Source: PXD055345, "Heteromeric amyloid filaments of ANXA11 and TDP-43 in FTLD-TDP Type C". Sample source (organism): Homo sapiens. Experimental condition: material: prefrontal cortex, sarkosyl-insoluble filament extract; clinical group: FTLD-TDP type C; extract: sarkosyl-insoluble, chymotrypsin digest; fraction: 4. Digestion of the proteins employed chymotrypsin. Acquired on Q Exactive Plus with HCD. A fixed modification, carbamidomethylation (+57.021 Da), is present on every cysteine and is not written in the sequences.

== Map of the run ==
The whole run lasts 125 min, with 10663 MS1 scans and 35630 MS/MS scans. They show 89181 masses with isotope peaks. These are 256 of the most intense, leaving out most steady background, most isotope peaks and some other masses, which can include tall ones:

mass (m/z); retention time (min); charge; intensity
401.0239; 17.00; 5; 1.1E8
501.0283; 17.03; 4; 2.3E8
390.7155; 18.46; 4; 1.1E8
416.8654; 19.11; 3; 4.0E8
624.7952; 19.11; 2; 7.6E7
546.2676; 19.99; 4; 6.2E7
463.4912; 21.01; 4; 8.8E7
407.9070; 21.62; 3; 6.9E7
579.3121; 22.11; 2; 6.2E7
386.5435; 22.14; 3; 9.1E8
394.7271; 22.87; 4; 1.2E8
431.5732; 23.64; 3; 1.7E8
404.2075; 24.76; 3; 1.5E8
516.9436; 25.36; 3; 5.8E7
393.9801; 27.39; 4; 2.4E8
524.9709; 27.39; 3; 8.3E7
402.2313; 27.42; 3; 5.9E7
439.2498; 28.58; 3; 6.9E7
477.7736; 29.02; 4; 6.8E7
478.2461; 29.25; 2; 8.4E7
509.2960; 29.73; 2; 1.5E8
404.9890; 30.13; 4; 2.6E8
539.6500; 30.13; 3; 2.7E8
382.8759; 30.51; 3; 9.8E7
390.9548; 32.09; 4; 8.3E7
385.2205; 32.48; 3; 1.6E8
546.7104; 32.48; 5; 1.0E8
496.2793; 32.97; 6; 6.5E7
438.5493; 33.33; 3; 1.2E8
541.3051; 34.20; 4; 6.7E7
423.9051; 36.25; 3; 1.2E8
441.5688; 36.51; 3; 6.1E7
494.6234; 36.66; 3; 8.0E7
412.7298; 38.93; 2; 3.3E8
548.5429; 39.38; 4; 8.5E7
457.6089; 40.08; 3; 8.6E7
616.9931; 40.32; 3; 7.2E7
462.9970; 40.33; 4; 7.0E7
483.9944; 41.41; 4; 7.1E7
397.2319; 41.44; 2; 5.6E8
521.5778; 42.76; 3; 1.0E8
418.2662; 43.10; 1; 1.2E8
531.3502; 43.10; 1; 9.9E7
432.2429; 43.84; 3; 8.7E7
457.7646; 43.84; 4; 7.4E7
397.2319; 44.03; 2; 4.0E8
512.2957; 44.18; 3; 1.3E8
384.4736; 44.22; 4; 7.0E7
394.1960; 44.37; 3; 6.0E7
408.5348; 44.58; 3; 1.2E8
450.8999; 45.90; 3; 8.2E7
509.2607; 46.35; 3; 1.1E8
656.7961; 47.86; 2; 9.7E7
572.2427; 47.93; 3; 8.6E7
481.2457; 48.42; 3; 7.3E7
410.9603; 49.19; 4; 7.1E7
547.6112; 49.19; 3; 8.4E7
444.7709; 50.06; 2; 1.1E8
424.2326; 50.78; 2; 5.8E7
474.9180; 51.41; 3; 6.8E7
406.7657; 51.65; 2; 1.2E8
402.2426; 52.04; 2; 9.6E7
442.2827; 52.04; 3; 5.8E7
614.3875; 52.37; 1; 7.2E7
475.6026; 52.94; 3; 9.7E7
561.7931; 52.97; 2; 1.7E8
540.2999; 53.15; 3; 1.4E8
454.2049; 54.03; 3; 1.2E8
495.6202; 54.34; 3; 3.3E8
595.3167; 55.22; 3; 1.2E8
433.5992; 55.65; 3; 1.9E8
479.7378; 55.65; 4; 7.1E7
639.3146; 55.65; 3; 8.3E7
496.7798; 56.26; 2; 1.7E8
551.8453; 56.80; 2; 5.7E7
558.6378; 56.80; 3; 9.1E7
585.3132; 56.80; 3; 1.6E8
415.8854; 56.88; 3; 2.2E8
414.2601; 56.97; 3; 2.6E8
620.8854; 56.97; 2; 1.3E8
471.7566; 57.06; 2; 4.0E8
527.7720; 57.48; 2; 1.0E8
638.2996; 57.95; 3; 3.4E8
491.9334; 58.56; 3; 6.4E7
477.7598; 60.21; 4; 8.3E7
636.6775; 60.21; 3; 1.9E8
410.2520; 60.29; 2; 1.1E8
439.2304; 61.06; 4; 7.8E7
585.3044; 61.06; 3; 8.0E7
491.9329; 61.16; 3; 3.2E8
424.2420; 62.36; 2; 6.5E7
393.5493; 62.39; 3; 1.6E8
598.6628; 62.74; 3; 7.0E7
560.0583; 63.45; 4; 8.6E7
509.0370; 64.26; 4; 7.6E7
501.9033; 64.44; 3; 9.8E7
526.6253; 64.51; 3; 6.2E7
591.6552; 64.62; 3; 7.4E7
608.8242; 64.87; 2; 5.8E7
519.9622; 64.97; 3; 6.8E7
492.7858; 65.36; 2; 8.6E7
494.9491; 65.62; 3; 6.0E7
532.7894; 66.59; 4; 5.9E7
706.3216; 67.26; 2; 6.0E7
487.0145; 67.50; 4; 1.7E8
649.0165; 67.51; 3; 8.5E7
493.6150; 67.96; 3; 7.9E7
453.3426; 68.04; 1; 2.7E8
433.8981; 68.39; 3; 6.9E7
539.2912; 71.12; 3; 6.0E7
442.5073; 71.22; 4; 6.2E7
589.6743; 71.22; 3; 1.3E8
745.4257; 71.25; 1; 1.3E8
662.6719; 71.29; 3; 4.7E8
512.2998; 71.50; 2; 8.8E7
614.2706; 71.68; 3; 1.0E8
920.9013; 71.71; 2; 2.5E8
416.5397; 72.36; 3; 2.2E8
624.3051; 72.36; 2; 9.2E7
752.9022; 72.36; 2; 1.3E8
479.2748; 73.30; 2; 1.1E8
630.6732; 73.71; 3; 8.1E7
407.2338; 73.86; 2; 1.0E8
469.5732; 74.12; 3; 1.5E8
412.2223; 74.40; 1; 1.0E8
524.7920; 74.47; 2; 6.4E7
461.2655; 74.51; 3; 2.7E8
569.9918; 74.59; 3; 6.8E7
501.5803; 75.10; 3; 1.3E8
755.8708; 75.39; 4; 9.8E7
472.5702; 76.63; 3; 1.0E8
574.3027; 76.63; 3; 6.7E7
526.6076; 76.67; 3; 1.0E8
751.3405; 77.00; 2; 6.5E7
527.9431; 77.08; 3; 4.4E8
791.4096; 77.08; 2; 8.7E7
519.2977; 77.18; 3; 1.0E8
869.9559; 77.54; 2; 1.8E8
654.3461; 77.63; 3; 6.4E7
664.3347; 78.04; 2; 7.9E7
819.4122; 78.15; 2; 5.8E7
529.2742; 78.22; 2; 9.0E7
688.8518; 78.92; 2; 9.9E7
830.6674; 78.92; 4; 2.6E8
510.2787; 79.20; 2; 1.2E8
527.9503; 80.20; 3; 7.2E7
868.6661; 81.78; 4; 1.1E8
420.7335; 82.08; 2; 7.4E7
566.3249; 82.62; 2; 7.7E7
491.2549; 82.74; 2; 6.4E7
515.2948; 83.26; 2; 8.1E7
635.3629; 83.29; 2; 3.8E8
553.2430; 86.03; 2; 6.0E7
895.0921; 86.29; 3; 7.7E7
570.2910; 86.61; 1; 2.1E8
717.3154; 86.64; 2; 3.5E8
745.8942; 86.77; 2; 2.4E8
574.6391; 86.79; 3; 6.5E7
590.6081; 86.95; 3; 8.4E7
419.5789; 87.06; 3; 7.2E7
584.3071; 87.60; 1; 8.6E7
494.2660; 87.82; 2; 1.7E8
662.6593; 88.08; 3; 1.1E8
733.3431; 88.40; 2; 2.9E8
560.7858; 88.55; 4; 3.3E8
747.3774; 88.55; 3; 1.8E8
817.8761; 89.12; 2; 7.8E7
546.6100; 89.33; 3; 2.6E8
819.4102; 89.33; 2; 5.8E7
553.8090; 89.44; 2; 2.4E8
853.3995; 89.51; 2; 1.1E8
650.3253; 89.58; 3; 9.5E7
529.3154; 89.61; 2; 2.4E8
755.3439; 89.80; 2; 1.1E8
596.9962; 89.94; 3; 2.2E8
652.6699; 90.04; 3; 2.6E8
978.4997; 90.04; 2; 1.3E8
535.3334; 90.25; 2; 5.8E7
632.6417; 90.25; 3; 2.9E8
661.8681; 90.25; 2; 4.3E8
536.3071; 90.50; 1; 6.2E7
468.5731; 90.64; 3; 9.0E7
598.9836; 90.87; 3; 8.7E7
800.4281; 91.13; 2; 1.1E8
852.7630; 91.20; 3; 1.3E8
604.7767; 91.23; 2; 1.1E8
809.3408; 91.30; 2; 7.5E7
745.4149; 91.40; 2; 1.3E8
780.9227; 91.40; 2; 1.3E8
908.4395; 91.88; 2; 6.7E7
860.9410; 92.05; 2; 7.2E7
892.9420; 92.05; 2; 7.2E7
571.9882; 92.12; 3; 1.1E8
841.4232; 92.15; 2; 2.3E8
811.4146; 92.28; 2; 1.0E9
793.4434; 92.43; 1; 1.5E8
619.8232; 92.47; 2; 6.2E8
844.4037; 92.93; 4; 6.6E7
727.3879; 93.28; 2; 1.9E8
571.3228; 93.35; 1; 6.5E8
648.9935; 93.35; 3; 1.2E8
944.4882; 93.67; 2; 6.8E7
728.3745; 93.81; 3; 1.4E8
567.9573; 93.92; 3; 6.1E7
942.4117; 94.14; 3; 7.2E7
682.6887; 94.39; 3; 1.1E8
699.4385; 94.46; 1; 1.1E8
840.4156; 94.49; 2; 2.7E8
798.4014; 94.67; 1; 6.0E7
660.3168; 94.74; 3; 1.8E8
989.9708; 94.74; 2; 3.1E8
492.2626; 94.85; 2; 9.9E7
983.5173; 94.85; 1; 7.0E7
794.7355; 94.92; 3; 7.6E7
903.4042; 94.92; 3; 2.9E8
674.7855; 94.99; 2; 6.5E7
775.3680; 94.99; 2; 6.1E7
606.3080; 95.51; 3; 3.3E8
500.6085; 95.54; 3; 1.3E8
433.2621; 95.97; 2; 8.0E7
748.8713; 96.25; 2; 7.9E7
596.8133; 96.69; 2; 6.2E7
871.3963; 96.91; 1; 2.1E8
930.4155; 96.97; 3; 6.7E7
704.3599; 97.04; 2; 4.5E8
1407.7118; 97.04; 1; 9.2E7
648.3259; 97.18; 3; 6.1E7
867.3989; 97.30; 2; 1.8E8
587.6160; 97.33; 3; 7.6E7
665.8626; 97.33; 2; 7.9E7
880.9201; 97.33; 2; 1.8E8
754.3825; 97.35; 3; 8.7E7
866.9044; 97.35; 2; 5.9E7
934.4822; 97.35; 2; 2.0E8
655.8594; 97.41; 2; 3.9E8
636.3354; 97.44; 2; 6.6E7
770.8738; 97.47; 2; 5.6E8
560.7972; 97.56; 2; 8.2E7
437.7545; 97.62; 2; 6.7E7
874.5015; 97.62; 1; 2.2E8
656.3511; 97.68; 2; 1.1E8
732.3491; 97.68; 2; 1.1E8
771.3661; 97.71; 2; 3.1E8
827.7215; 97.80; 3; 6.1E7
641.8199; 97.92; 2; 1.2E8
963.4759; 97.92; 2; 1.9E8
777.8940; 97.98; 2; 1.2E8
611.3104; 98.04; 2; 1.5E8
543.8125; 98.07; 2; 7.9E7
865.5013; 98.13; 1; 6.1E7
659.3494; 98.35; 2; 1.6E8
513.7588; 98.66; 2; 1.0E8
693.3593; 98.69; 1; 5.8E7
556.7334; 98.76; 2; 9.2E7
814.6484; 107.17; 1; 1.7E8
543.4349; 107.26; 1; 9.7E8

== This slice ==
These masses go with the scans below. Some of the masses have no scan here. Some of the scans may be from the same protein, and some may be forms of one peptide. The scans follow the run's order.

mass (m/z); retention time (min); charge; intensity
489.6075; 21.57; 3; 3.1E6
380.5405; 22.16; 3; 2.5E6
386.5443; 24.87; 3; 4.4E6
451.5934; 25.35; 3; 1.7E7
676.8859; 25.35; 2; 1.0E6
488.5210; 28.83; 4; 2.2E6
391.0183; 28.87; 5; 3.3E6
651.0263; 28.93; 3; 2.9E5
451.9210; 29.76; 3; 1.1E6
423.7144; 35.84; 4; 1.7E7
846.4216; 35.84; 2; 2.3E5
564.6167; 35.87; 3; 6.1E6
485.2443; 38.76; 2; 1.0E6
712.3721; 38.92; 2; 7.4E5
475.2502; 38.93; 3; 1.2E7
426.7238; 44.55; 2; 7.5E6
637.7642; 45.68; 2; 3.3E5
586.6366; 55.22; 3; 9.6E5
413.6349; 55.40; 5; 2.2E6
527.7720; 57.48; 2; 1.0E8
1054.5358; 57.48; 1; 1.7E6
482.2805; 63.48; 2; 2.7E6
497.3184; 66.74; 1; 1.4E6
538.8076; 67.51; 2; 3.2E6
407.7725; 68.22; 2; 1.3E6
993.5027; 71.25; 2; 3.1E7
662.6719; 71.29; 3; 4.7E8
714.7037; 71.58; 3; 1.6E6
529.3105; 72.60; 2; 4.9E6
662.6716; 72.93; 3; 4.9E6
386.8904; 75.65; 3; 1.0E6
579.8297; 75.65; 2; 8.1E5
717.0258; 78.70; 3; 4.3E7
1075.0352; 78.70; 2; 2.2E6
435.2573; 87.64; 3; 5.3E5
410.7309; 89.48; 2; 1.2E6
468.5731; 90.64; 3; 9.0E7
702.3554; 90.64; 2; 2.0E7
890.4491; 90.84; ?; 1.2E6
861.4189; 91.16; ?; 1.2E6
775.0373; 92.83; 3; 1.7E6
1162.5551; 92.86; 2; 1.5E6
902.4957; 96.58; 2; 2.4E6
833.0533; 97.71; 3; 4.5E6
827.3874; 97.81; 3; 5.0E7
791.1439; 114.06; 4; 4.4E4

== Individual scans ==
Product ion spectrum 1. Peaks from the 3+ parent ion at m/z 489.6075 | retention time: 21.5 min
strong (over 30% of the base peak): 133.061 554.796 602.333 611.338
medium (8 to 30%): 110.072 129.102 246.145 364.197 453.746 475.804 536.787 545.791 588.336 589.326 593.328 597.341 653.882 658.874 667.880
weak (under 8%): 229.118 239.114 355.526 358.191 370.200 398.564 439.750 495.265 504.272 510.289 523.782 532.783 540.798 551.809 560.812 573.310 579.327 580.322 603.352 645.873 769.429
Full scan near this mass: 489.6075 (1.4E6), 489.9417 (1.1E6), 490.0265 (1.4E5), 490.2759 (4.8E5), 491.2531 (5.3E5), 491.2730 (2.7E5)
Rank 1: SRNSKPVHTTILN (99%)
From: Calcium/calmodulin-dependent protein kinase type II subunit alpha (CAMK2A, Q9UQM7)
Peak annotations: {"110.072": "immonium H", "133.061": "y1+", "229.118": "y2-NH3+", "239.114": "int HT", "246.145": "y2+", "453.746": "b8++", "495.265": "b9-H2O++", "504.272": "b9++", "545.791": "b10-H2O++", "554.796": "b10++", "573.310": "b5+", "602.333": "b11-H2O++", "611.338": "b11++", "658.874": "b12-H2O++", "667.880": "b12++", "769.429": "b7+"}

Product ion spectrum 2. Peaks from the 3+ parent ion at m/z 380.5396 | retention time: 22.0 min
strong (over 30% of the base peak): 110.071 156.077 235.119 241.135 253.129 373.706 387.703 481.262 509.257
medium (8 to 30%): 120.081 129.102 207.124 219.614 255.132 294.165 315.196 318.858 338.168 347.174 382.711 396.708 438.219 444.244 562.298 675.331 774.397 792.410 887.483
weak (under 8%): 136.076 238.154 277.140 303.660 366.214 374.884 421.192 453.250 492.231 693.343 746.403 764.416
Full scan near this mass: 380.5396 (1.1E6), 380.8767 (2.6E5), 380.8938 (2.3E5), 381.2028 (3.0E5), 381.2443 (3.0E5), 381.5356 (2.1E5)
Rank 1: unidentified

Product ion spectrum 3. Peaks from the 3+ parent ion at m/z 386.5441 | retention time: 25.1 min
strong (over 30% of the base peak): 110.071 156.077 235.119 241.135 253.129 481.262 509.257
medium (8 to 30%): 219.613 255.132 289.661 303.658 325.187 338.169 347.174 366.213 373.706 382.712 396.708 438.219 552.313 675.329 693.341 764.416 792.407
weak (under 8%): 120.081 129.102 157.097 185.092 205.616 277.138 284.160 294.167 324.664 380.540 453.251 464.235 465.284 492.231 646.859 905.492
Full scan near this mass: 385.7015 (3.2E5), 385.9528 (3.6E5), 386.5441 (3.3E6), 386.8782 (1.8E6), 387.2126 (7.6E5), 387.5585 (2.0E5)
Rank 1: HRSGAPSVLPH (99%)
From: Calcium/calmodulin-dependent protein kinase type II subunit alpha (CAMK2A, Q9UQM7)
Peak annotations: {"110.071": "immonium H", "156.077": "y1+", "157.097": "int PS-CO", "185.092": "int PS", "219.613": "b4++", "235.119": "y2-H2O+", "253.129": "y2+", "255.132": "b5++", "277.138": "b2-NH3+", "284.160": "int PSV", "294.167": "b2+", "303.658": "b6++", "325.187": "y6++", "338.169": "b7-H2O++", "347.174": "b7++", "366.213": "y3+", "380.540": "prec-H2O+++", "396.708": "b8++", "438.219": "b4+", "453.251": "b9++", "465.284": "y4+", "481.262": "a5+", "492.231": "b5-NH3+", "509.257": "b5+", "552.313": "y5+", "675.329": "b7-H2O+", "693.341": "b7+", "764.416": "a8+", "792.407": "b8+", "905.492": "b9+"}

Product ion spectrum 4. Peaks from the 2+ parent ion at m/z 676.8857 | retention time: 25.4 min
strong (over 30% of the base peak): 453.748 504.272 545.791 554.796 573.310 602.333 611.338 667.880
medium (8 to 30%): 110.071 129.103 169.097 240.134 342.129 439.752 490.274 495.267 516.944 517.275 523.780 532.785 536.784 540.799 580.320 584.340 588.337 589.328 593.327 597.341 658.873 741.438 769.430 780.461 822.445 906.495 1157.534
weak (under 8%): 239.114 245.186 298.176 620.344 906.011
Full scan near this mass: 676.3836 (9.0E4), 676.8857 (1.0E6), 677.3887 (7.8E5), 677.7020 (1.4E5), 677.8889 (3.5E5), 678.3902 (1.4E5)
Compared with scan 1, the neutral mass is about 114.04 Da lighter. The peaks in common include that scan's b5+, b7+, b8++, b9++, b10++ and b11++.
Rank 1: SRNSKPVHTTIL (99%)
From: Calcium/calmodulin-dependent protein kinase type II subunit alpha (CAMK2A, Q9UQM7)
Peak annotations: {"110.071": "immonium H", "239.114": "int HT", "245.186": "y2+", "453.748": "b8++", "495.267": "b9-H2O++", "504.272": "b9++", "545.791": "b10-H2O++", "554.796": "b10++", "573.310": "b5+", "584.340": "y5+", "602.333": "b11-H2O++", "611.338": "b11++", "667.880": "prec-H2O++", "741.438": "a7+", "769.430": "b7+", "780.461": "y7+", "906.495": "b8+"}

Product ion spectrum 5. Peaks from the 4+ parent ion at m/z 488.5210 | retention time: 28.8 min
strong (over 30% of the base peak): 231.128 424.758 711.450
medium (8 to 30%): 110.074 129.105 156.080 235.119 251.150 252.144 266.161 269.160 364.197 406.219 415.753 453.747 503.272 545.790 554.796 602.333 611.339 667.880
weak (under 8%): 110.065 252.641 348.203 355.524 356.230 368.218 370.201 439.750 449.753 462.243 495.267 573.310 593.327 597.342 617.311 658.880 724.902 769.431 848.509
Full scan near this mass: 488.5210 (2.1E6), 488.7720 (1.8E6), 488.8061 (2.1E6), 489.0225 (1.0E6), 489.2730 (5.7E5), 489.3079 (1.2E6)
Relative to scan 1, the neutral mass is about 484.25 Da heavier. The peaks in common include that scan's b5+, b7+, b8++, b10++, b11++ and b12++. Moved by the same mass: scan 1's y1+ to 617.311 (y5+ here).
Rank 1: SRNSKPVHTTILNPHIH (99%)
From: Calcium/calmodulin-dependent protein kinase type II subunit alpha (CAMK2A, Q9UQM7)
Peak annotations: {"235.119": "int PH", "251.150": "y2-H2O+", "269.160": "y2+", "348.203": "int PHI", "370.201": "b10+++", "406.219": "y3+", "453.747": "b8++", "462.243": "int LNPH", "495.267": "b9-H2O++", "503.272": "y4+", "545.790": "b10-H2O++", "554.796": "b10++", "573.310": "b5+", "602.333": "b11-H2O++", "611.339": "b11++", "617.311": "y5+", "658.880": "b12-H2O++", "667.880": "b12++", "724.902": "b13++", "769.431": "b7+"}

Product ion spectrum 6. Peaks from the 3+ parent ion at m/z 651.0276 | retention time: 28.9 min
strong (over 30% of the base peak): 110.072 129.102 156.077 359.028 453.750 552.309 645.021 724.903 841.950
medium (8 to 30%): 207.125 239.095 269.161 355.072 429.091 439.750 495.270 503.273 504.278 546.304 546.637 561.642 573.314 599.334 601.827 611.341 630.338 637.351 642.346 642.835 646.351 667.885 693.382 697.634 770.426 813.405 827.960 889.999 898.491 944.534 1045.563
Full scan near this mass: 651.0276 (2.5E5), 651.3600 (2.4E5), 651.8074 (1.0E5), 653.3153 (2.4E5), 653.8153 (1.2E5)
Same neutral mass as scan 5, in a different charge state and at about the same time. Shared peaks include that scan's b5+, b8++, b11++, b12++, b13++, y2+ and y4+.
Rank 1: SRNSKPVHTTILNPHIH (99%)
From: Calcium/calmodulin-dependent protein kinase type II subunit alpha (CAMK2A, Q9UQM7)
Peak annotations: {"110.072": "immonium H", "156.077": "y1+", "269.161": "y2+", "453.750": "b8++", "495.270": "b9-H2O++", "503.273": "y4+", "504.278": "b9++", "573.314": "b5+", "611.341": "b11++", "645.021": "prec-H2O+++", "667.885": "b12++", "724.903": "b13++", "841.950": "b15++", "889.999": "b16-NH3++", "898.491": "b16++", "944.534": "y8+"}

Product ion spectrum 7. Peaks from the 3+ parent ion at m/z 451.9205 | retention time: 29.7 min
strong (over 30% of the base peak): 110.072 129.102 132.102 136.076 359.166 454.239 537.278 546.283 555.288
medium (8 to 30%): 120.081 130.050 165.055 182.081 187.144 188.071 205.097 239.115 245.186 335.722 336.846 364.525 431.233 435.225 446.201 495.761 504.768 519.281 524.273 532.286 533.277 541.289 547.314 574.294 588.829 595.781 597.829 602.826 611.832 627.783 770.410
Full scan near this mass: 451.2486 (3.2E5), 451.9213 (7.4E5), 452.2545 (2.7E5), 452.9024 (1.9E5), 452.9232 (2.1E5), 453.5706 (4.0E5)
Relative to scan 4, this peptide measures about 0.98 Da heavier. Recurring here: scan 4's y2+. Moved by the same mass, divided by the ion's charge: scan 4's b5+ to 574.294, b7+ to 770.410, b8++ to 454.239, b9++ to 504.768, b10++ to 555.288.
Rank 1: SRN[Deamidated]SKPVHTTIL (98%)
From: Calcium/calmodulin-dependent protein kinase type II subunit alpha (CAMK2A, Q9UQM7)
Peak annotations: {"110.072": "immonium H", "132.102": "y1+", "239.115": "int HT", "245.186": "y2+", "359.166": "b3+", "446.201": "b4+", "454.239": "b8++", "495.761": "b9-H2O++", "504.768": "b9++", "546.283": "b10-H2O++", "555.288": "b10++", "574.294": "b5+", "602.826": "b11-H2O++", "611.832": "b11++", "770.410": "b7+"}

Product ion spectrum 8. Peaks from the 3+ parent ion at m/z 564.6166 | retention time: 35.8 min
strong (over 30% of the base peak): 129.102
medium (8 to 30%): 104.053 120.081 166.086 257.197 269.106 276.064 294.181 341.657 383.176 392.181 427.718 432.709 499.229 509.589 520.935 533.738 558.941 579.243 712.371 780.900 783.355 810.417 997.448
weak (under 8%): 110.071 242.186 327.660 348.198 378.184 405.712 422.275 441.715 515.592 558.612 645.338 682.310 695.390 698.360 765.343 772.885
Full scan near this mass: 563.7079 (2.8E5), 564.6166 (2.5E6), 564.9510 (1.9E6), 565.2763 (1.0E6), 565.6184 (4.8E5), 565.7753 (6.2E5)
Rank 1: MHRQETVDCLKKF (99%)
From: Calcium/calmodulin-dependent protein kinase type II subunit alpha (CAMK2A, Q9UQM7) (or a close relative)
Peak annotations: {"104.053": "immonium M", "110.071": "immonium H", "120.081": "immonium F", "166.086": "y1+", "242.186": "int LK", "257.197": "int KK", "269.106": "b2+", "276.064": "int DC", "294.181": "y2+", "341.657": "b5++", "348.198": "y5++", "383.176": "b6-H2O++", "392.181": "b6++", "405.712": "y6++", "422.275": "y3+", "432.709": "b7-H2O++", "441.715": "b7++", "499.229": "b8++", "520.935": "y12+++", "558.612": "prec-H2O+++", "558.941": "prec-NH3+++", "579.243": "b9++", "682.310": "b5+", "695.390": "y5+", "712.371": "y11++", "765.343": "b6-H2O+", "780.900": "y12++", "783.355": "b6+", "810.417": "y6+", "997.448": "b8+"}

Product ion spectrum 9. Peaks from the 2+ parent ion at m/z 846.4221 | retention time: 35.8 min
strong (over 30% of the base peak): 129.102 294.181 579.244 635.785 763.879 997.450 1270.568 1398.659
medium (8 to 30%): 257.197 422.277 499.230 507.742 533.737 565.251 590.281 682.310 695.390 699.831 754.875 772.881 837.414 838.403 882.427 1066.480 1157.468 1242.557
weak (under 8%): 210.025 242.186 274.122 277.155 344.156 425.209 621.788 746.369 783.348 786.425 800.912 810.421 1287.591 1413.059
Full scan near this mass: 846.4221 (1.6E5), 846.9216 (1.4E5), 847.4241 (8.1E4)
The same neutral mass as scan 8, at another charge and at about the same time. Shared peaks include that scan's b6+, b8+, b8++, b9++, y2+, y3+, y5+ and y6+.
Rank 1: MHRQETVDCLKKF (99%)
From: Calcium/calmodulin-dependent protein kinase type II subunit alpha (CAMK2A, Q9UQM7) (or a close relative)
Peak annotations: {"242.186": "int LK", "257.197": "int KK", "274.122": "int CL", "277.155": "y2-NH3+", "294.181": "y2+", "422.277": "y3+", "425.209": "b3+", "499.230": "b8++", "579.244": "b9++", "635.785": "b10++", "682.310": "b5+", "695.390": "y5+", "699.831": "b11++", "754.875": "b12-H2O++", "763.879": "b12++", "783.348": "b6+", "810.421": "y6+", "837.414": "prec-H2O++", "882.427": "b7+", "997.450": "b8+", "1157.468": "b9+", "1270.568": "b10+", "1398.659": "b11+"}

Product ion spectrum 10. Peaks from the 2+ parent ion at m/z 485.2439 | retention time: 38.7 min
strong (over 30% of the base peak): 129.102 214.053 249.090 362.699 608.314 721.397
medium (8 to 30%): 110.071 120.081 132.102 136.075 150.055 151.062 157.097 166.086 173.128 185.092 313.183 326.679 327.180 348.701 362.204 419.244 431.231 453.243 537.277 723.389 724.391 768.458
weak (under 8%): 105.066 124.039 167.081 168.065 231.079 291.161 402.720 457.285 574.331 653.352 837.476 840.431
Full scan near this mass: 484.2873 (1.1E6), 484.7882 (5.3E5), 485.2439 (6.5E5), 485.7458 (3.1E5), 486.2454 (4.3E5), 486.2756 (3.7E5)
Rank 1: TM[Oxidation]LATRNF (99%)
From: Calcium/calmodulin-dependent protein kinase type II subunit alpha (CAMK2A, Q9UQM7) (or a close relative)
Peak annotations: {"120.081": "immonium F", "166.086": "y1+", "185.092": "b2-CH4SO+", "231.079": "b2-H2O+", "249.090": "b2+", "453.243": "prec-CH4SO++", "537.277": "y4+", "608.314": "y5+", "721.397": "y6+"}

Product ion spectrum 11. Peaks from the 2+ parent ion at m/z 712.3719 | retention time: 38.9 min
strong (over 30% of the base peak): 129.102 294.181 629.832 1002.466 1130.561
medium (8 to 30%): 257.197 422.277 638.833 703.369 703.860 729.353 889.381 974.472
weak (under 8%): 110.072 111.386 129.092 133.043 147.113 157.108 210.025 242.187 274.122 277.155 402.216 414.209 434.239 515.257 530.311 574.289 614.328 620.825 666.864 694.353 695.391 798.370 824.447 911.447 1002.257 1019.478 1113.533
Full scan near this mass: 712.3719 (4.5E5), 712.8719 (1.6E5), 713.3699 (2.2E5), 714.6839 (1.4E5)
Against scan 8, this peptide measures about 268.10 Da lighter. Shared peaks include scan 8's y2+, y3+ and y5+. Shifted by that mass: scan 8's b5+ to 414.209 (b3+ here), b6+ to 515.257 (b4+ here), b8+ to 729.353 (b6+ here).
Rank 1: RQETVDCLKKF (99%)
From: Calcium/calmodulin-dependent protein kinase type II subunit alpha (CAMK2A, Q9UQM7) (or a close relative)
Peak annotations: {"133.043": "immonium C(cam)", "242.187": "int LK", "257.197": "int KK", "274.122": "int CL", "277.155": "y2-NH3+", "294.181": "y2+", "402.216": "int CLK", "414.209": "b3+", "422.277": "y3+", "515.257": "b4+", "530.311": "int CLKK", "614.328": "b5+", "620.825": "b10-H2O++", "629.832": "b10++", "695.391": "y5+", "703.369": "prec-H2O++", "703.860": "prec-NH3++", "729.353": "b6+", "889.381": "b7+", "974.472": "a8+", "1002.466": "b8+", "1113.533": "b9-NH3+", "1130.561": "b9+"}

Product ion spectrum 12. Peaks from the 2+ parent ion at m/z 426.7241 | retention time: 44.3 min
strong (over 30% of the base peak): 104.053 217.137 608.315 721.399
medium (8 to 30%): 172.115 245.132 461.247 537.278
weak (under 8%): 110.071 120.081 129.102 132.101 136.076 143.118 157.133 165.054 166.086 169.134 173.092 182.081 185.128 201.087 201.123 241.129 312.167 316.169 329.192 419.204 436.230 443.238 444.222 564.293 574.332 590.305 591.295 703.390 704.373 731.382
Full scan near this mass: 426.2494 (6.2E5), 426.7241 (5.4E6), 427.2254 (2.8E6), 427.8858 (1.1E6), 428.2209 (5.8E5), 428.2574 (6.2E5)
Relative to scan 10, the neutral mass is about 117.04 Da lighter. The peaks in common include scan 10's y1+, y4+, y5+ and y6+.
Rank 1: MLATRNF (99%)
From: Calcium/calmodulin-dependent protein kinase type II subunit alpha (CAMK2A, Q9UQM7) (or a close relative)
Peak annotations: {"104.053": "immonium M", "120.081": "immonium F", "157.133": "int LA-CO", "166.086": "y1+", "173.092": "int AT", "185.128": "int LA", "217.137": "a2+", "245.132": "b2+", "316.169": "b3+", "329.192": "int ATR", "419.204": "y3-NH3+", "436.230": "y3+", "443.238": "int ATRN", "537.278": "y4+", "590.305": "y5-H2O+", "591.295": "y5-NH3+", "608.315": "y5+", "703.390": "y6-H2O+", "704.373": "y6-NH3+", "721.399": "y6+"}

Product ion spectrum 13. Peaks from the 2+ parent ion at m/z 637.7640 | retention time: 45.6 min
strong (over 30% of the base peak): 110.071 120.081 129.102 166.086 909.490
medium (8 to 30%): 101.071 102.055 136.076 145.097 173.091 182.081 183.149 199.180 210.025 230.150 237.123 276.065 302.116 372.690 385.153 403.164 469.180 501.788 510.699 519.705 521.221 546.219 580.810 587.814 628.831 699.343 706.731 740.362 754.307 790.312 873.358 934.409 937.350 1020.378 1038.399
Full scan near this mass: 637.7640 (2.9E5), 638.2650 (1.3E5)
Rank 1: TKMCDPGM[Oxidation]TAF (98%)
From: Calcium/calmodulin-dependent protein kinase type II subunit alpha (CAMK2A, Q9UQM7)
Peak annotations: {"120.081": "immonium F", "166.086": "y1+", "230.150": "b2+", "237.123": "y2+", "302.116": "int PGM[Oxidation]", "403.164": "int PGM[Oxidation]T", "469.180": "b8++", "510.699": "b9-H2O++", "519.705": "b9++", "521.221": "b4+", "546.219": "b10-H2O++", "754.307": "y7+", "790.312": "b7+", "873.358": "b8-CH4SO+", "937.350": "b8+", "1020.378": "b9-H2O+", "1038.399": "b9+"}

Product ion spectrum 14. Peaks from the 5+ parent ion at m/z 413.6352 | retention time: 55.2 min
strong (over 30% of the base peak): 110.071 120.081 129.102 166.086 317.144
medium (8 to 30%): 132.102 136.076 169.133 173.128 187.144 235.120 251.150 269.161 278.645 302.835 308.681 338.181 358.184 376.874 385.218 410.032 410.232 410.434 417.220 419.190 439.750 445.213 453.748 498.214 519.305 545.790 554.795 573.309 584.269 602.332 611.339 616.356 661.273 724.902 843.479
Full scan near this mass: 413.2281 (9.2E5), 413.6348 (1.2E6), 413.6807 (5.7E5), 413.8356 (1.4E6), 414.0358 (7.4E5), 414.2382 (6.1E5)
Against scan 6, the neutral mass is about 113.08 Da heavier. The peaks in common include scan 6's b5+, b8++, b11++ and b13++. Moved by the same mass: that scan's y1+ to 269.161 (y2+ here), y4+ to 616.356 (y5+ here).
Rank 1: SRNSKPVHTTILNPHIHL (99%)
From: Calcium/calmodulin-dependent protein kinase type II subunit alpha (CAMK2A, Q9UQM7)
Peak annotations: {"110.071": "immonium H", "132.102": "y1+", "235.120": "int PH", "251.150": "y2-H2O+", "269.161": "y2+", "278.645": "b5-NH3++", "302.835": "b8+++", "308.681": "y5++", "338.181": "int VHT", "358.184": "b3+", "385.218": "b7++", "410.032": "prec-H2O^5", "410.232": "prec-NH3^5", "410.434": "prec-NH3^5 isotope", "417.220": "a4+", "445.213": "b4+", "453.748": "b8++", "519.305": "y4+", "545.790": "b10-H2O++", "554.795": "b10++", "573.309": "b5+", "602.332": "b11-H2O++", "611.339": "b11++", "616.356": "y5+", "724.902": "b13++", "843.479": "y7+"}

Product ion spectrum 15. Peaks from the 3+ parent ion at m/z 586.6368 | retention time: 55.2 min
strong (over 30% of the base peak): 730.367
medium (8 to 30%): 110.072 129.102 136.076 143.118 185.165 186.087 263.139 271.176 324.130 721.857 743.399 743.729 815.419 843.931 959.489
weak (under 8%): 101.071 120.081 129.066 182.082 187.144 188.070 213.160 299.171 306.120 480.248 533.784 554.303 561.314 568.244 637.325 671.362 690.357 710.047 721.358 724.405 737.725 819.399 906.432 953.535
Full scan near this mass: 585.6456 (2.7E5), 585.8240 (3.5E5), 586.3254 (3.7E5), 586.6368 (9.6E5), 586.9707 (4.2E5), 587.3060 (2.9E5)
Rank 1: AGGIPRTAQSEETRVW (99%)
From: Calcium/calmodulin-dependent protein kinase type II subunit alpha (CAMK2A, Q9UQM7)
Peak annotations: {"101.071": "a2+", "129.066": "b2+", "186.087": "b3+", "271.176": "a4+", "299.171": "b4+", "554.303": "int PRTAQ", "561.314": "y4+", "690.357": "y5+", "721.358": "y12-H2O++", "721.857": "y12-NH3++", "724.405": "b8+", "730.367": "y12++", "815.419": "y14++", "819.399": "y6+", "843.931": "y15++", "906.432": "y7+"}

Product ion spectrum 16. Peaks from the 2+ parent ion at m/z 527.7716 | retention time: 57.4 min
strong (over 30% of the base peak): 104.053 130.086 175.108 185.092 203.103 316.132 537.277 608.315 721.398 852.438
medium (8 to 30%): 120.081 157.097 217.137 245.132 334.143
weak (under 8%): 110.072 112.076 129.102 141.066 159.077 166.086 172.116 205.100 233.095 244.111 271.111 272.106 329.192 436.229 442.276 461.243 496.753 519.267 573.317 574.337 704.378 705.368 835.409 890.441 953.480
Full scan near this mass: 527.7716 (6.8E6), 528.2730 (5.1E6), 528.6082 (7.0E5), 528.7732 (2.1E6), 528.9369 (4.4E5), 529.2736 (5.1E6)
Relative to scan 12, this peptide measures about 202.10 Da heavier. Recurring here: that scan's y1+, y3+, y4+, y5+ and y6+.
Rank 1: TTMLATRNF (99%)
From: Calcium/calmodulin-dependent protein kinase type II subunit alpha (CAMK2A, Q9UQM7) (or a close relative)
Peak annotations: {"104.053": "immonium M", "120.081": "immonium F", "166.086": "y1+", "175.108": "a2+", "185.092": "b2-H2O+", "203.103": "b2+", "205.100": "int TM-CO", "217.137": "int ML-CO", "233.095": "int TM", "245.132": "int ML", "316.132": "b3-H2O+", "329.192": "int ATR", "334.143": "b3+", "436.229": "y3+", "442.276": "int LATR", "519.267": "y4-H2O+", "537.277": "y4+", "608.315": "y5+", "704.378": "y6-NH3+", "721.398": "y6+", "835.409": "y7-NH3+", "852.438": "y7+", "953.480": "y8+"}

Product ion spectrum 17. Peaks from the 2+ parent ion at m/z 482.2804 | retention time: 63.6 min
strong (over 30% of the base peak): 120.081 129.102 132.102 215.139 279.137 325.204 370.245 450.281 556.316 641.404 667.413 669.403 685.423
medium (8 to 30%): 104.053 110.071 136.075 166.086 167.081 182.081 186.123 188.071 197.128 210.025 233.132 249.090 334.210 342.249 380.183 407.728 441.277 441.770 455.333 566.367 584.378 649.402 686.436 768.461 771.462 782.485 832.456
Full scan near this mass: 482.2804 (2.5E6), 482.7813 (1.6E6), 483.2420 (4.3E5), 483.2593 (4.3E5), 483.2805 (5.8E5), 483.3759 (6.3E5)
Rank 1: KGAILTTM[Oxidation]L (99%)
From: Calcium/calmodulin-dependent protein kinase type II subunit alpha (CAMK2A, Q9UQM7) (or a close relative)
Peak annotations: {"104.053": "immonium M", "132.102": "y1+", "186.123": "b2+", "215.139": "y2-CH4SO+", "279.137": "y2+", "334.210": "b7-H2O++", "342.249": "a4+", "370.245": "b4+", "380.183": "y3+", "407.728": "b8-H2O++", "450.281": "prec-CH4SO++", "566.367": "b6-H2O+", "584.378": "b6+", "667.413": "b7-H2O+", "685.423": "b7+", "768.461": "b8-CH4SO+", "771.462": "y8-CH4SO+", "832.456": "b8+"}

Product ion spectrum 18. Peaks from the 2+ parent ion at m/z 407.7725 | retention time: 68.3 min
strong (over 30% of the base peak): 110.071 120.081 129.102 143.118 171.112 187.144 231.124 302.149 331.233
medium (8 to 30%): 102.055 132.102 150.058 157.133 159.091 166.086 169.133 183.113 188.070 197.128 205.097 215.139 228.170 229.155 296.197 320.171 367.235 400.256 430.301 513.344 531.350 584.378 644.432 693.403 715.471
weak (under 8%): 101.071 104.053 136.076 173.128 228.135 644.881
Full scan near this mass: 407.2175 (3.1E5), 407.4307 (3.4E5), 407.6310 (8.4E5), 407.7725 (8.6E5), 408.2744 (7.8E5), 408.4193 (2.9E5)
Rank 1: VALTVKAL (95%)
From: Synaptogyrin-3 (SYNGR3, O43761)
Peak annotations: {"132.102": "y1+", "143.118": "a2+", "171.112": "b2+", "331.233": "y3+", "367.235": "b4-H2O+", "400.256": "int TVKA", "430.301": "y4+", "531.350": "y5+", "644.432": "y6+", "715.471": "y7+"}

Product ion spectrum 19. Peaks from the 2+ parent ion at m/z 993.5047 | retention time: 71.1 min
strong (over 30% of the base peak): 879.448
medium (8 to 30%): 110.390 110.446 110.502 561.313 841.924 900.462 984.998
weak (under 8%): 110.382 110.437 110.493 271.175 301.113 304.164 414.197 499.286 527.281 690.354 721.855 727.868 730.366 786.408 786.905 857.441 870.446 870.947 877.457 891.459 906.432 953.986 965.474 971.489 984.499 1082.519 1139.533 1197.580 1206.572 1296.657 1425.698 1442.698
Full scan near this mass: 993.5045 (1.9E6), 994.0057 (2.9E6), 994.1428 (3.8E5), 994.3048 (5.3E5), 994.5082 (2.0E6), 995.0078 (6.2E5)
Relative to scan 15, the neutral mass is about 228.11 Da heavier. Recurring here: that scan's y4+, y5+, y7+ and y12++. Shifted by that mass: that scan's b3+ to 414.197 (b5+ here), b4+ to 527.281 (b6+ here).
Rank 1: LDAGGIPRTAQSEETRVW (99%)
From: Calcium/calmodulin-dependent protein kinase type II subunit alpha (CAMK2A, Q9UQM7)
Peak annotations: {"301.113": "int DAGG", "304.164": "y2+", "414.197": "b5+", "499.286": "a6+", "527.281": "b6+", "561.313": "y4+", "690.354": "y5+", "721.855": "y12-NH3++", "730.366": "y12++", "786.905": "y13++", "841.924": "b16++", "870.446": "y16-H2O++", "870.947": "y16-H2O++ isotope", "879.448": "y16++", "891.459": "b17++", "906.432": "y7+", "984.499": "prec-H2O++", "984.998": "prec-NH3++", "1206.572": "y10+", "1296.657": "b13+", "1425.698": "b14+", "1442.698": "y12-NH3+"}

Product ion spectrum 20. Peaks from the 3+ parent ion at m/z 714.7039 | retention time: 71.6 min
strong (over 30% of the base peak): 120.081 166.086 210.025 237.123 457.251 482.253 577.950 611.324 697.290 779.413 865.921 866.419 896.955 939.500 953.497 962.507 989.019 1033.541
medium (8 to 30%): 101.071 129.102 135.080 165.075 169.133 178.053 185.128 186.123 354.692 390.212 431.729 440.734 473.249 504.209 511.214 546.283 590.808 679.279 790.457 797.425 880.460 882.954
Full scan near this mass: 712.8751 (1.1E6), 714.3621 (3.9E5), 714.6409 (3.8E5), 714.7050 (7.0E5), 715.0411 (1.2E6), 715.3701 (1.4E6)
Rank 1: QRTAPGPATTQAGDAARAAIAF (98%)
From: Synaptogyrin-3 (SYNGR3, O43761)
Peak annotations: {"101.071": "a1+", "120.081": "immonium F", "166.086": "y1+", "185.128": "int AI", "237.123": "y2+", "354.692": "b7++", "390.212": "b8++", "431.729": "b9-H2O++", "440.734": "b9++", "457.251": "b4+", "482.253": "b10-H2O++", "546.283": "b11-H2O++", "590.808": "b12++", "611.324": "b6+", "779.413": "b8+", "790.457": "y8+", "880.460": "b9+", "896.955": "b19++", "953.497": "b20++", "962.507": "y10+", "989.019": "b21++", "1033.541": "y11+"}

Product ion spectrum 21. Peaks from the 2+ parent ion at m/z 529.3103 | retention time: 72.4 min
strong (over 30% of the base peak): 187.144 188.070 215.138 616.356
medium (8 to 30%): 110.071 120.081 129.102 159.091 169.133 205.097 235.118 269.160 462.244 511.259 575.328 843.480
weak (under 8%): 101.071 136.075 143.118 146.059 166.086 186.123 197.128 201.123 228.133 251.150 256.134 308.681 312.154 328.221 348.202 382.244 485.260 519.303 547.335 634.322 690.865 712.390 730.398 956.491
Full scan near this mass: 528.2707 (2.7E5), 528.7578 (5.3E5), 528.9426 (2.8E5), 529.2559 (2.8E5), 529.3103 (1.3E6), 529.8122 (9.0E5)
Compared with scan 14, this peptide measures about 1006.53 Da lighter. The peaks in common include scan 14's y2+, y4+, y5+, y5++ and y7+.
Rank 1: TILNPHIHL (99%)
From: Calcium/calmodulin-dependent protein kinase type II subunit alpha (CAMK2A, Q9UQM7)
Peak annotations: {"110.071": "immonium H", "187.144": "a2+", "197.128": "b2-H2O+", "215.138": "b2+", "228.133": "int LN", "235.118": "int PH", "251.150": "y2-H2O+", "269.160": "y2+", "308.681": "y5++", "328.221": "b3+", "348.202": "int PHI", "382.244": "y3+", "462.244": "int LNPH", "485.260": "int PHIH", "519.303": "y4+", "616.356": "y5+", "730.398": "y6+", "843.480": "y7+"}

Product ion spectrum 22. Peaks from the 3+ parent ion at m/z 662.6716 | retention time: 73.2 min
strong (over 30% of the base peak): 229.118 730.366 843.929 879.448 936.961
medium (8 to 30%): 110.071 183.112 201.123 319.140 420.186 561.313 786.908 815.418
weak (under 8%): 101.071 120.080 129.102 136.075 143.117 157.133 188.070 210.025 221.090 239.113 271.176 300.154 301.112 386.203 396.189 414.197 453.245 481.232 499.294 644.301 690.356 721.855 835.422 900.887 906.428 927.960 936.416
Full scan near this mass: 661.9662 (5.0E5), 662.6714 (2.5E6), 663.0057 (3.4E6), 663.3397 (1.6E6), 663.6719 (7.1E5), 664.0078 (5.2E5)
The same neutral mass as scan 19, in a different charge state, but 2 min later. Shared peaks include scan 19's b5+, y4+, y5+, y7+, y12++, y13++ and y16++.
Rank 1: LDAGGIPRTAQSEETRVW (99%)
From: Calcium/calmodulin-dependent protein kinase type II subunit alpha (CAMK2A, Q9UQM7)
Peak annotations: {"101.071": "immonium Q", "201.123": "a2+", "229.118": "b2+", "300.154": "b3+", "301.112": "int DAGG", "386.203": "a5+", "396.189": "b5-H2O+", "414.197": "b5+", "561.313": "y4+", "690.356": "y5+", "721.855": "y12-NH3++", "730.366": "y12++", "786.908": "y13++", "815.418": "y14++", "835.422": "y15-NH3++", "843.929": "y15++", "879.448": "y16++", "906.428": "y7+", "927.960": "y17-H2O++", "936.961": "y17++"}

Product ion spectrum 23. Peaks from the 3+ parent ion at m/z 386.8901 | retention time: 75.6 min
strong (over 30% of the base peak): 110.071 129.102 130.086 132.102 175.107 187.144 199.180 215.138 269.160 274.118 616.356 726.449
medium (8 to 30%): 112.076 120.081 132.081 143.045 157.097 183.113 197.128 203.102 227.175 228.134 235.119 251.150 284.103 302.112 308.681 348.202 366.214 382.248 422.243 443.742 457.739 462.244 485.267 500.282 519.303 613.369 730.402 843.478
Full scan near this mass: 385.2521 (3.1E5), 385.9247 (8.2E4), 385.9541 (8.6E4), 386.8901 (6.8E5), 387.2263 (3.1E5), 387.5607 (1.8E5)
Compared with scan 21, this peptide measures about 101.04 Da heavier. Recurring here: scan 21's y2+, y3+, y4+, y5+, y5++, y6+ and y7+.
Rank 1: TTILNPHIHL (99%)
From: Calcium/calmodulin-dependent protein kinase type II subunit alpha (CAMK2A, Q9UQM7)
Peak annotations: {"110.071": "immonium H", "132.102": "y1+", "175.107": "a2+", "203.102": "b2+", "251.150": "y2-H2O+", "269.160": "y2+", "308.681": "y5++", "348.202": "int PHI", "382.248": "y3+", "422.243": "y7++", "462.244": "int LNPH", "519.303": "y4+", "616.356": "y5+", "730.402": "y6+", "843.478": "y7+"}

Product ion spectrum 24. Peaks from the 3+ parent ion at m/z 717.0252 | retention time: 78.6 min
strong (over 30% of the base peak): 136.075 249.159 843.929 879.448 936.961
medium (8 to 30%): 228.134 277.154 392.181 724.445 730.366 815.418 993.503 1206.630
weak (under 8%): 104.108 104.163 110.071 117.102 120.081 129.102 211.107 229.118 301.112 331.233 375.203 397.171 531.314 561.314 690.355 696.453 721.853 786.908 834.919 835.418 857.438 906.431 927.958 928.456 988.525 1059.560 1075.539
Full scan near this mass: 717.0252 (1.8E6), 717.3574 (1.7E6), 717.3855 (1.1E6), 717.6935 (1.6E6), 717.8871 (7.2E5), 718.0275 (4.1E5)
Relative to scan 19, this peptide measures about 163.06 Da heavier. The peaks in common include that scan's y4+, y7+, y13++ and y16++.
Rank 1: YLDAGGIPRTAQSEETRVW (99%)
From: Calcium/calmodulin-dependent protein kinase type II subunit alpha (CAMK2A, Q9UQM7)
Peak annotations: {"136.075": "immonium Y", "228.134": "int GGI", "229.118": "int LD", "249.159": "a2+", "277.154": "b2+", "301.112": "int DAGG", "392.181": "b3+", "561.314": "y4+", "721.853": "b14-NH3++", "730.366": "b14++", "786.908": "y13++", "815.418": "y14++", "834.919": "y15-H2O++", "835.418": "y15-NH3++", "843.929": "y15++", "879.448": "y16++", "906.431": "y7+", "927.958": "y17-H2O++", "928.456": "y17-NH3++", "936.961": "y17++", "993.503": "y18++"}

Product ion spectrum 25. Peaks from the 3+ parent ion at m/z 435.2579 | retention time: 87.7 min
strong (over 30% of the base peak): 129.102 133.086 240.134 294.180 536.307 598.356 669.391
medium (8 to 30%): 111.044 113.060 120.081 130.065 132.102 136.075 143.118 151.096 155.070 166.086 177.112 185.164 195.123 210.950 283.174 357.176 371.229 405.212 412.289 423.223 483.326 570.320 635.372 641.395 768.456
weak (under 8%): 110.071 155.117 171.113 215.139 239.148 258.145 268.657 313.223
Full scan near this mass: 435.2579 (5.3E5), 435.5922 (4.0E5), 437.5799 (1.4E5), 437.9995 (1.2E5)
Rank 1: KLAVADAVIEKF (99%)
From: Tryptophan--tRNA ligase, mitochondrial (WARS2, Q9UGM6)
Peak annotations: {"120.081": "immonium F", "143.118": "int AV-CO", "166.086": "y1+", "171.113": "int AV", "240.134": "int EK-H2O", "258.145": "int EK", "268.657": "y4++", "294.180": "y2+", "313.223": "b3+", "357.176": "int AVAD", "371.229": "int IEK", "405.212": "y3-H2O+", "412.289": "b4+", "423.223": "y3+", "483.326": "b5+", "536.307": "y4+", "598.356": "b6+", "635.372": "y5+", "641.395": "a7+", "669.391": "b7+", "768.456": "b8+"}

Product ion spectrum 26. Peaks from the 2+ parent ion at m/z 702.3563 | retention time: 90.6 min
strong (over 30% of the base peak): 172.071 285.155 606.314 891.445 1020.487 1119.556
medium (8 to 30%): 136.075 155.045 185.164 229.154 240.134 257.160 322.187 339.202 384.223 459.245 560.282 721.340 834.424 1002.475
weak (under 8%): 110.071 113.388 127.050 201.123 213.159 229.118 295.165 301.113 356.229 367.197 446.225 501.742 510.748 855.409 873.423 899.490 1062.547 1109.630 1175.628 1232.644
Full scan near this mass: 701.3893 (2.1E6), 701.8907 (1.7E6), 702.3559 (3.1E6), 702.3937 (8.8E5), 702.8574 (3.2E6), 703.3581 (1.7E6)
Rank 1: GNLVEGLDFHRF (99%)
From: Calcium/calmodulin-dependent protein kinase type II subunit alpha (CAMK2A, Q9UQM7)
Peak annotations: {"110.071": "immonium H", "155.045": "b2-NH3+", "172.071": "b2+", "185.164": "int LV-CO", "201.123": "int VE-CO", "213.159": "int LV", "229.118": "int VE", "257.160": "a3+", "285.155": "b3+", "322.187": "y2+", "356.229": "a4+", "367.197": "b4-NH3+", "384.223": "b4+", "446.225": "y7++", "459.245": "y3+", "501.742": "y8-H2O++", "510.748": "y8++", "560.282": "y9++", "606.314": "y4+", "721.340": "y5+", "834.424": "y6+", "891.445": "y7+", "1002.475": "y8-H2O+", "1020.487": "y8+", "1119.556": "y9+", "1232.644": "y10+"}

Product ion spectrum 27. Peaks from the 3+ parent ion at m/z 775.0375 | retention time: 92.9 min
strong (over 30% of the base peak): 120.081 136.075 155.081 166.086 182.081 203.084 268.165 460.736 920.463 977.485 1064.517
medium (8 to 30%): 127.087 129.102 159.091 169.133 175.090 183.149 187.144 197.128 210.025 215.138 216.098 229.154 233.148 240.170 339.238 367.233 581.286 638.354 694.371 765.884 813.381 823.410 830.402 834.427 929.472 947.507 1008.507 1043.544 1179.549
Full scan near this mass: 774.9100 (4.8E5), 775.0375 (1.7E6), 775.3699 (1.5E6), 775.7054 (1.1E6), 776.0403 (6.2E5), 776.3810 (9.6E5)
Rank 1: GPIVNEGYVNTDSGPELRCVF (99%)
From: Synaptogyrin-3 (SYNGR3, O43761)
Peak annotations: {"120.081": "immonium F", "127.087": "a2+", "136.075": "immonium Y", "155.081": "b2+", "166.086": "y1+", "216.098": "int NT", "240.170": "a3+", "268.165": "b3+", "339.238": "a4+", "367.233": "b4+", "460.736": "y7++", "581.286": "y4+", "694.371": "y5+", "813.381": "b8-NH3+", "823.410": "y6+", "830.402": "b8+", "920.463": "y7+", "929.472": "b9+", "977.485": "y8+", "1064.517": "y9+", "1179.549": "y10+"}

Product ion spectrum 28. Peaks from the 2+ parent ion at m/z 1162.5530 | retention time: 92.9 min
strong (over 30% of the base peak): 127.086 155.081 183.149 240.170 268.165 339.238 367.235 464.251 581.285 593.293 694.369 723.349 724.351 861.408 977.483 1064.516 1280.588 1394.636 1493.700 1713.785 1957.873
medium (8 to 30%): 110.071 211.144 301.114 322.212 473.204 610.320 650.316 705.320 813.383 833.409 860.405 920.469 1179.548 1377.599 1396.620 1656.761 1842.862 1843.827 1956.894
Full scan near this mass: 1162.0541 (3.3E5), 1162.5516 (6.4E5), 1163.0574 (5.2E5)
Rank 1: GPIVNEGYVNTDSGPELRCVF as its M+1 isotope (98%)
From: Synaptogyrin-3 (SYNGR3, O43761)
Peak annotations: {"127.086": "a2+", "155.081": "b2+", "183.149": "int PI-CO", "211.144": "int PI", "240.170": "a3+", "268.165": "b3+", "301.114": "int NEG", "339.238": "a4+", "367.235": "b4+", "464.251": "b5-NH3+", "581.285": "y4+", "593.293": "b6-NH3+", "610.320": "b6+", "650.316": "b7-NH3+", "694.369": "y5+", "813.383": "b8-NH3+", "920.469": "y7+", "977.483": "y8+", "1064.516": "y9+", "1179.548": "y10+", "1280.588": "y11+", "1377.599": "y12-NH3+", "1394.636": "y12+", "1493.700": "y13+", "1656.761": "y14+", "1713.785": "y15+", "1956.894": "y17+"}

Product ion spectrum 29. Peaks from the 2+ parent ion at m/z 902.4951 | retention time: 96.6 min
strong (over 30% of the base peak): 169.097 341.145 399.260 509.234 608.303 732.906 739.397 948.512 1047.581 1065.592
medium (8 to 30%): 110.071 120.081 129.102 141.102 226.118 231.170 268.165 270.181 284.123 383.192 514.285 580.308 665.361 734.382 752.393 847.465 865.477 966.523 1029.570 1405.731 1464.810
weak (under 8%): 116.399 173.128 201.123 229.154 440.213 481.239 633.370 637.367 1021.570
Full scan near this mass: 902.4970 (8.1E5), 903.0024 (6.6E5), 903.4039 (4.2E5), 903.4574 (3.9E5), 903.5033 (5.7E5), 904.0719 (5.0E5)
Rank 1: SIVDLHSITVPQDPAVL (99%)
From: Tryptophan--tRNA ligase, mitochondrial (WARS2, Q9UGM6)
Peak annotations: {"110.071": "immonium H", "141.102": "int PA-CO", "169.097": "int PA", "173.128": "a2+", "201.123": "b2+", "226.118": "int PQ", "231.170": "y2+", "268.165": "int PAV", "284.123": "int DPA", "341.145": "int PQD", "383.192": "int DPAV", "399.260": "y4+", "440.213": "int VPQD", "509.234": "int PQDPA", "514.285": "y5+", "608.303": "int PQDPAV", "637.367": "a6+", "665.361": "b6+", "734.382": "b7-H2O+", "739.397": "y7+", "752.393": "b7+", "847.465": "b8-H2O+", "865.477": "b8+", "948.512": "b9-H2O+", "966.523": "b9+", "1047.581": "b10-H2O+", "1065.592": "b10+", "1405.731": "b13+"}

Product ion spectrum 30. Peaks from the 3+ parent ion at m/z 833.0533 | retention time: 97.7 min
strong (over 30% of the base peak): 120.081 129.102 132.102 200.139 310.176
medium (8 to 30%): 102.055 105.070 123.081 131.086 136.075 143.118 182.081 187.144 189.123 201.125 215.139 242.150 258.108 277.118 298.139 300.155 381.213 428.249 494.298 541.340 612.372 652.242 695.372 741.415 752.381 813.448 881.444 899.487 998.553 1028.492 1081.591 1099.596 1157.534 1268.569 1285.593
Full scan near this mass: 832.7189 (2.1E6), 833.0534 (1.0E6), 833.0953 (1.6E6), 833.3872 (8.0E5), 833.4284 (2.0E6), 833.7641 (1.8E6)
Rank 1: TKM[Oxidation]CDPGMTAFEPEALGNLVEGL as its M+1 isotope (55%)
From: Calcium/calmodulin-dependent protein kinase type II subunit alpha (CAMK2A, Q9UQM7), if the peptide is right
Peak annotations: {"102.055": "immonium E", "120.081": "immonium F", "132.102": "y1+", "189.123": "y2+", "300.155": "y3-H2O+", "652.242": "b5+"}

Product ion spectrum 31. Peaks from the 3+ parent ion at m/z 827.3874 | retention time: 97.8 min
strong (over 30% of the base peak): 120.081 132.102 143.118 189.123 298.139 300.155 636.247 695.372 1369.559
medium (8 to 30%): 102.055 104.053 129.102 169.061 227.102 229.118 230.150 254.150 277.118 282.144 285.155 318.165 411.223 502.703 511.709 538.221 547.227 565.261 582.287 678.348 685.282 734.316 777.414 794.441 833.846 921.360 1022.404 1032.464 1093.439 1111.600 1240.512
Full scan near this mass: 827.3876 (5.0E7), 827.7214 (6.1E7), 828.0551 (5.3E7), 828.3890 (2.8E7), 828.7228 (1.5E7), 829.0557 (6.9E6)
Rank 1: TKMCDPGMTAFEPEALGNLVEGL (99%)
From: Calcium/calmodulin-dependent protein kinase type II subunit alpha (CAMK2A, Q9UQM7)
Peak annotations: {"102.055": "immonium E", "104.053": "immonium M", "120.081": "immonium F", "132.102": "y1+", "189.123": "y2+", "227.102": "int EP", "229.118": "int VE", "230.150": "b2+", "277.118": "int FE", "285.155": "int LGN", "298.139": "int PEA", "300.155": "y3-H2O+", "318.165": "y3+", "411.223": "int PEAL", "502.703": "b9-H2O++", "511.709": "b9++", "538.221": "b10-H2O++", "547.227": "b10++", "582.287": "int PEALGN", "636.247": "b5+", "685.282": "b12++", "833.846": "b15++", "921.360": "b8+", "1022.404": "b9+", "1032.464": "b19++", "1093.439": "b10+", "1111.600": "y11+", "1240.512": "b11+", "1369.559": "b12+"}

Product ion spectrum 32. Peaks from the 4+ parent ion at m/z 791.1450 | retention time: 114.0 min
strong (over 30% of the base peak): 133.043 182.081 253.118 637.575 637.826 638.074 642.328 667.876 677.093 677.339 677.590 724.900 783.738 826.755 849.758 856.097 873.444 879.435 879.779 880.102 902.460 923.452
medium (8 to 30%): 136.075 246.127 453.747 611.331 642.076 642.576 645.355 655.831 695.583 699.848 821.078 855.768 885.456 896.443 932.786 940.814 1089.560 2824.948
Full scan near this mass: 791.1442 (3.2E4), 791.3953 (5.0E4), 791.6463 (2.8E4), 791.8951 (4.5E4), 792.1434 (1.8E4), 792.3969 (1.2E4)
Relative to scan 14, the neutral mass is about 1097.41 Da heavier. The peaks in common include that scan's b8++, b11++ and b13++.
Rank 1: SRNSKPVHTTILNPHIHLMGDESACIAY (90%)
From: Calcium/calmodulin-dependent protein kinase type II subunit alpha (CAMK2A, Q9UQM7)
Peak annotations: {"133.043": "immonium C(cam)", "136.075": "immonium Y", "182.081": "y1+", "253.118": "y2+", "453.747": "b8++", "611.331": "b11++", "667.876": "b12++", "724.900": "b13++", "783.738": "b21+++", "826.755": "b22+++", "855.768": "b23+++", "856.097": "b23+++ isotope", "879.435": "b24+++", "932.786": "b25+++"}

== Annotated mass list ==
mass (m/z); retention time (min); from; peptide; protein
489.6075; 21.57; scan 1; SRNSKPVHTTILN; CAMK2A
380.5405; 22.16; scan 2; unlabelled; -
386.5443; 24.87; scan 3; HRSGAPSVLPH; CAMK2A
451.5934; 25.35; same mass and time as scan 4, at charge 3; SRNSKPVHTTIL; CAMK2A
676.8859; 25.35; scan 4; SRNSKPVHTTIL; CAMK2A
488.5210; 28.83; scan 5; SRNSKPVHTTILNPHIH; CAMK2A
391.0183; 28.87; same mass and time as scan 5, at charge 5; SRNSKPVHTTILNPHIH; CAMK2A
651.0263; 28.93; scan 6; SRNSKPVHTTILNPHIH; CAMK2A
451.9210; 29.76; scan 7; SRN[Deamidated]SKPVHTTIL; CAMK2A
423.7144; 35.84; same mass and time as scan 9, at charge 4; MHRQETVDCLKKF; CAMK2A (or a close relative)
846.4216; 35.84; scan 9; MHRQETVDCLKKF; CAMK2A (or a close relative)
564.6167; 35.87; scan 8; MHRQETVDCLKKF; CAMK2A (or a close relative)
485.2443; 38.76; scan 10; TM[Oxidation]LATRNF; CAMK2A (or a close relative)
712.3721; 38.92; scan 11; RQETVDCLKKF; CAMK2A (or a close relative)
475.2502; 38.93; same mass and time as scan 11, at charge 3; RQETVDCLKKF; CAMK2A (or a close relative)
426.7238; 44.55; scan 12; MLATRNF; CAMK2A (or a close relative)
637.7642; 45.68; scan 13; TKMCDPGM[Oxidation]TAF; CAMK2A
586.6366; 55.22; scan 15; AGGIPRTAQSEETRVW; CAMK2A
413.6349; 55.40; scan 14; SRNSKPVHTTILNPHIHL; CAMK2A
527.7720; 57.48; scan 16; TTMLATRNF; CAMK2A (or a close relative)
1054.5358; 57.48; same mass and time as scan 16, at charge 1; TTMLATRNF; CAMK2A (or a close relative)
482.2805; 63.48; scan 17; KGAILTTM[Oxidation]L; CAMK2A (or a close relative)
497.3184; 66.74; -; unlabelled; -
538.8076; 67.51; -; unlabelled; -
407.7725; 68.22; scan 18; VALTVKAL; SYNGR3
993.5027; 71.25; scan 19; LDAGGIPRTAQSEETRVW; CAMK2A
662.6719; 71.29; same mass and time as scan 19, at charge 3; LDAGGIPRTAQSEETRVW; CAMK2A
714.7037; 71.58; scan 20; QRTAPGPATTQAGDAARAAIAF; SYNGR3
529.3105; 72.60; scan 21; TILNPHIHL; CAMK2A
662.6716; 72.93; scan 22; LDAGGIPRTAQSEETRVW; CAMK2A
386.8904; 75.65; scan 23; TTILNPHIHL; CAMK2A
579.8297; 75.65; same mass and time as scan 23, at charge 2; TTILNPHIHL; CAMK2A
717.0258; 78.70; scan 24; YLDAGGIPRTAQSEETRVW; CAMK2A
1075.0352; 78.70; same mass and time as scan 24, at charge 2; YLDAGGIPRTAQSEETRVW; CAMK2A
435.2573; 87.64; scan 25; KLAVADAVIEKF; WARS2
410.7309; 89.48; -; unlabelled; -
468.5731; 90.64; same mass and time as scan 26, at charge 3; GNLVEGLDFHRF; CAMK2A
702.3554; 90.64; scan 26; GNLVEGLDFHRF; CAMK2A
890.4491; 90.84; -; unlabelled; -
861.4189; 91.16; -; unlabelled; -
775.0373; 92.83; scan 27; GPIVNEGYVNTDSGPELRCVF; SYNGR3
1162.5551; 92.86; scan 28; GPIVNEGYVNTDSGPELRCVF as its M+1 isotope; SYNGR3
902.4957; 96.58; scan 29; SIVDLHSITVPQDPAVL; WARS2
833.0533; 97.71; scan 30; TKM[Oxidation]CDPGMTAFEPEALGNLVEGL as its M+1 isotope (uncertain); CAMK2A, if the peptide is right
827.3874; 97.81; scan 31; TKMCDPGMTAFEPEALGNLVEGL; CAMK2A
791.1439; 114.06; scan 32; SRNSKPVHTTILNPHIHLMGDESACIAY; CAMK2A

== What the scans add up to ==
- Scans 1, 3, 4, 5, 6, 7, 8, 9, 10, 11, 12, 13, 14, 15, 16, 17, 19, 21, 22, 23, 24, 26, 31 and 32: 20 peptides of Calcium/calmodulin-dependent protein kinase type II subunit alpha (CAMK2A, Q9UQM7). These scans cover residues 281-293, 300-313, 370-397, 404-431, 437-455 and 468-478 of its 478 residues. 6 of the peptides could also come from a close relative. Scan 30 may belong here too.
- Scans 18, 20, 27 and 28: 3 peptides of Synaptogyrin-3 (SYNGR3, O43761). These scans cover residues 41-61, 131-152 and 161-168 of its 229 residues.
- Scans 25 and 29: 2 peptides of Tryptophan--tRNA ligase, mitochondrial (WARS2, Q9UGM6). These scans cover residues 72-88 and 303-314 of its 360 residues.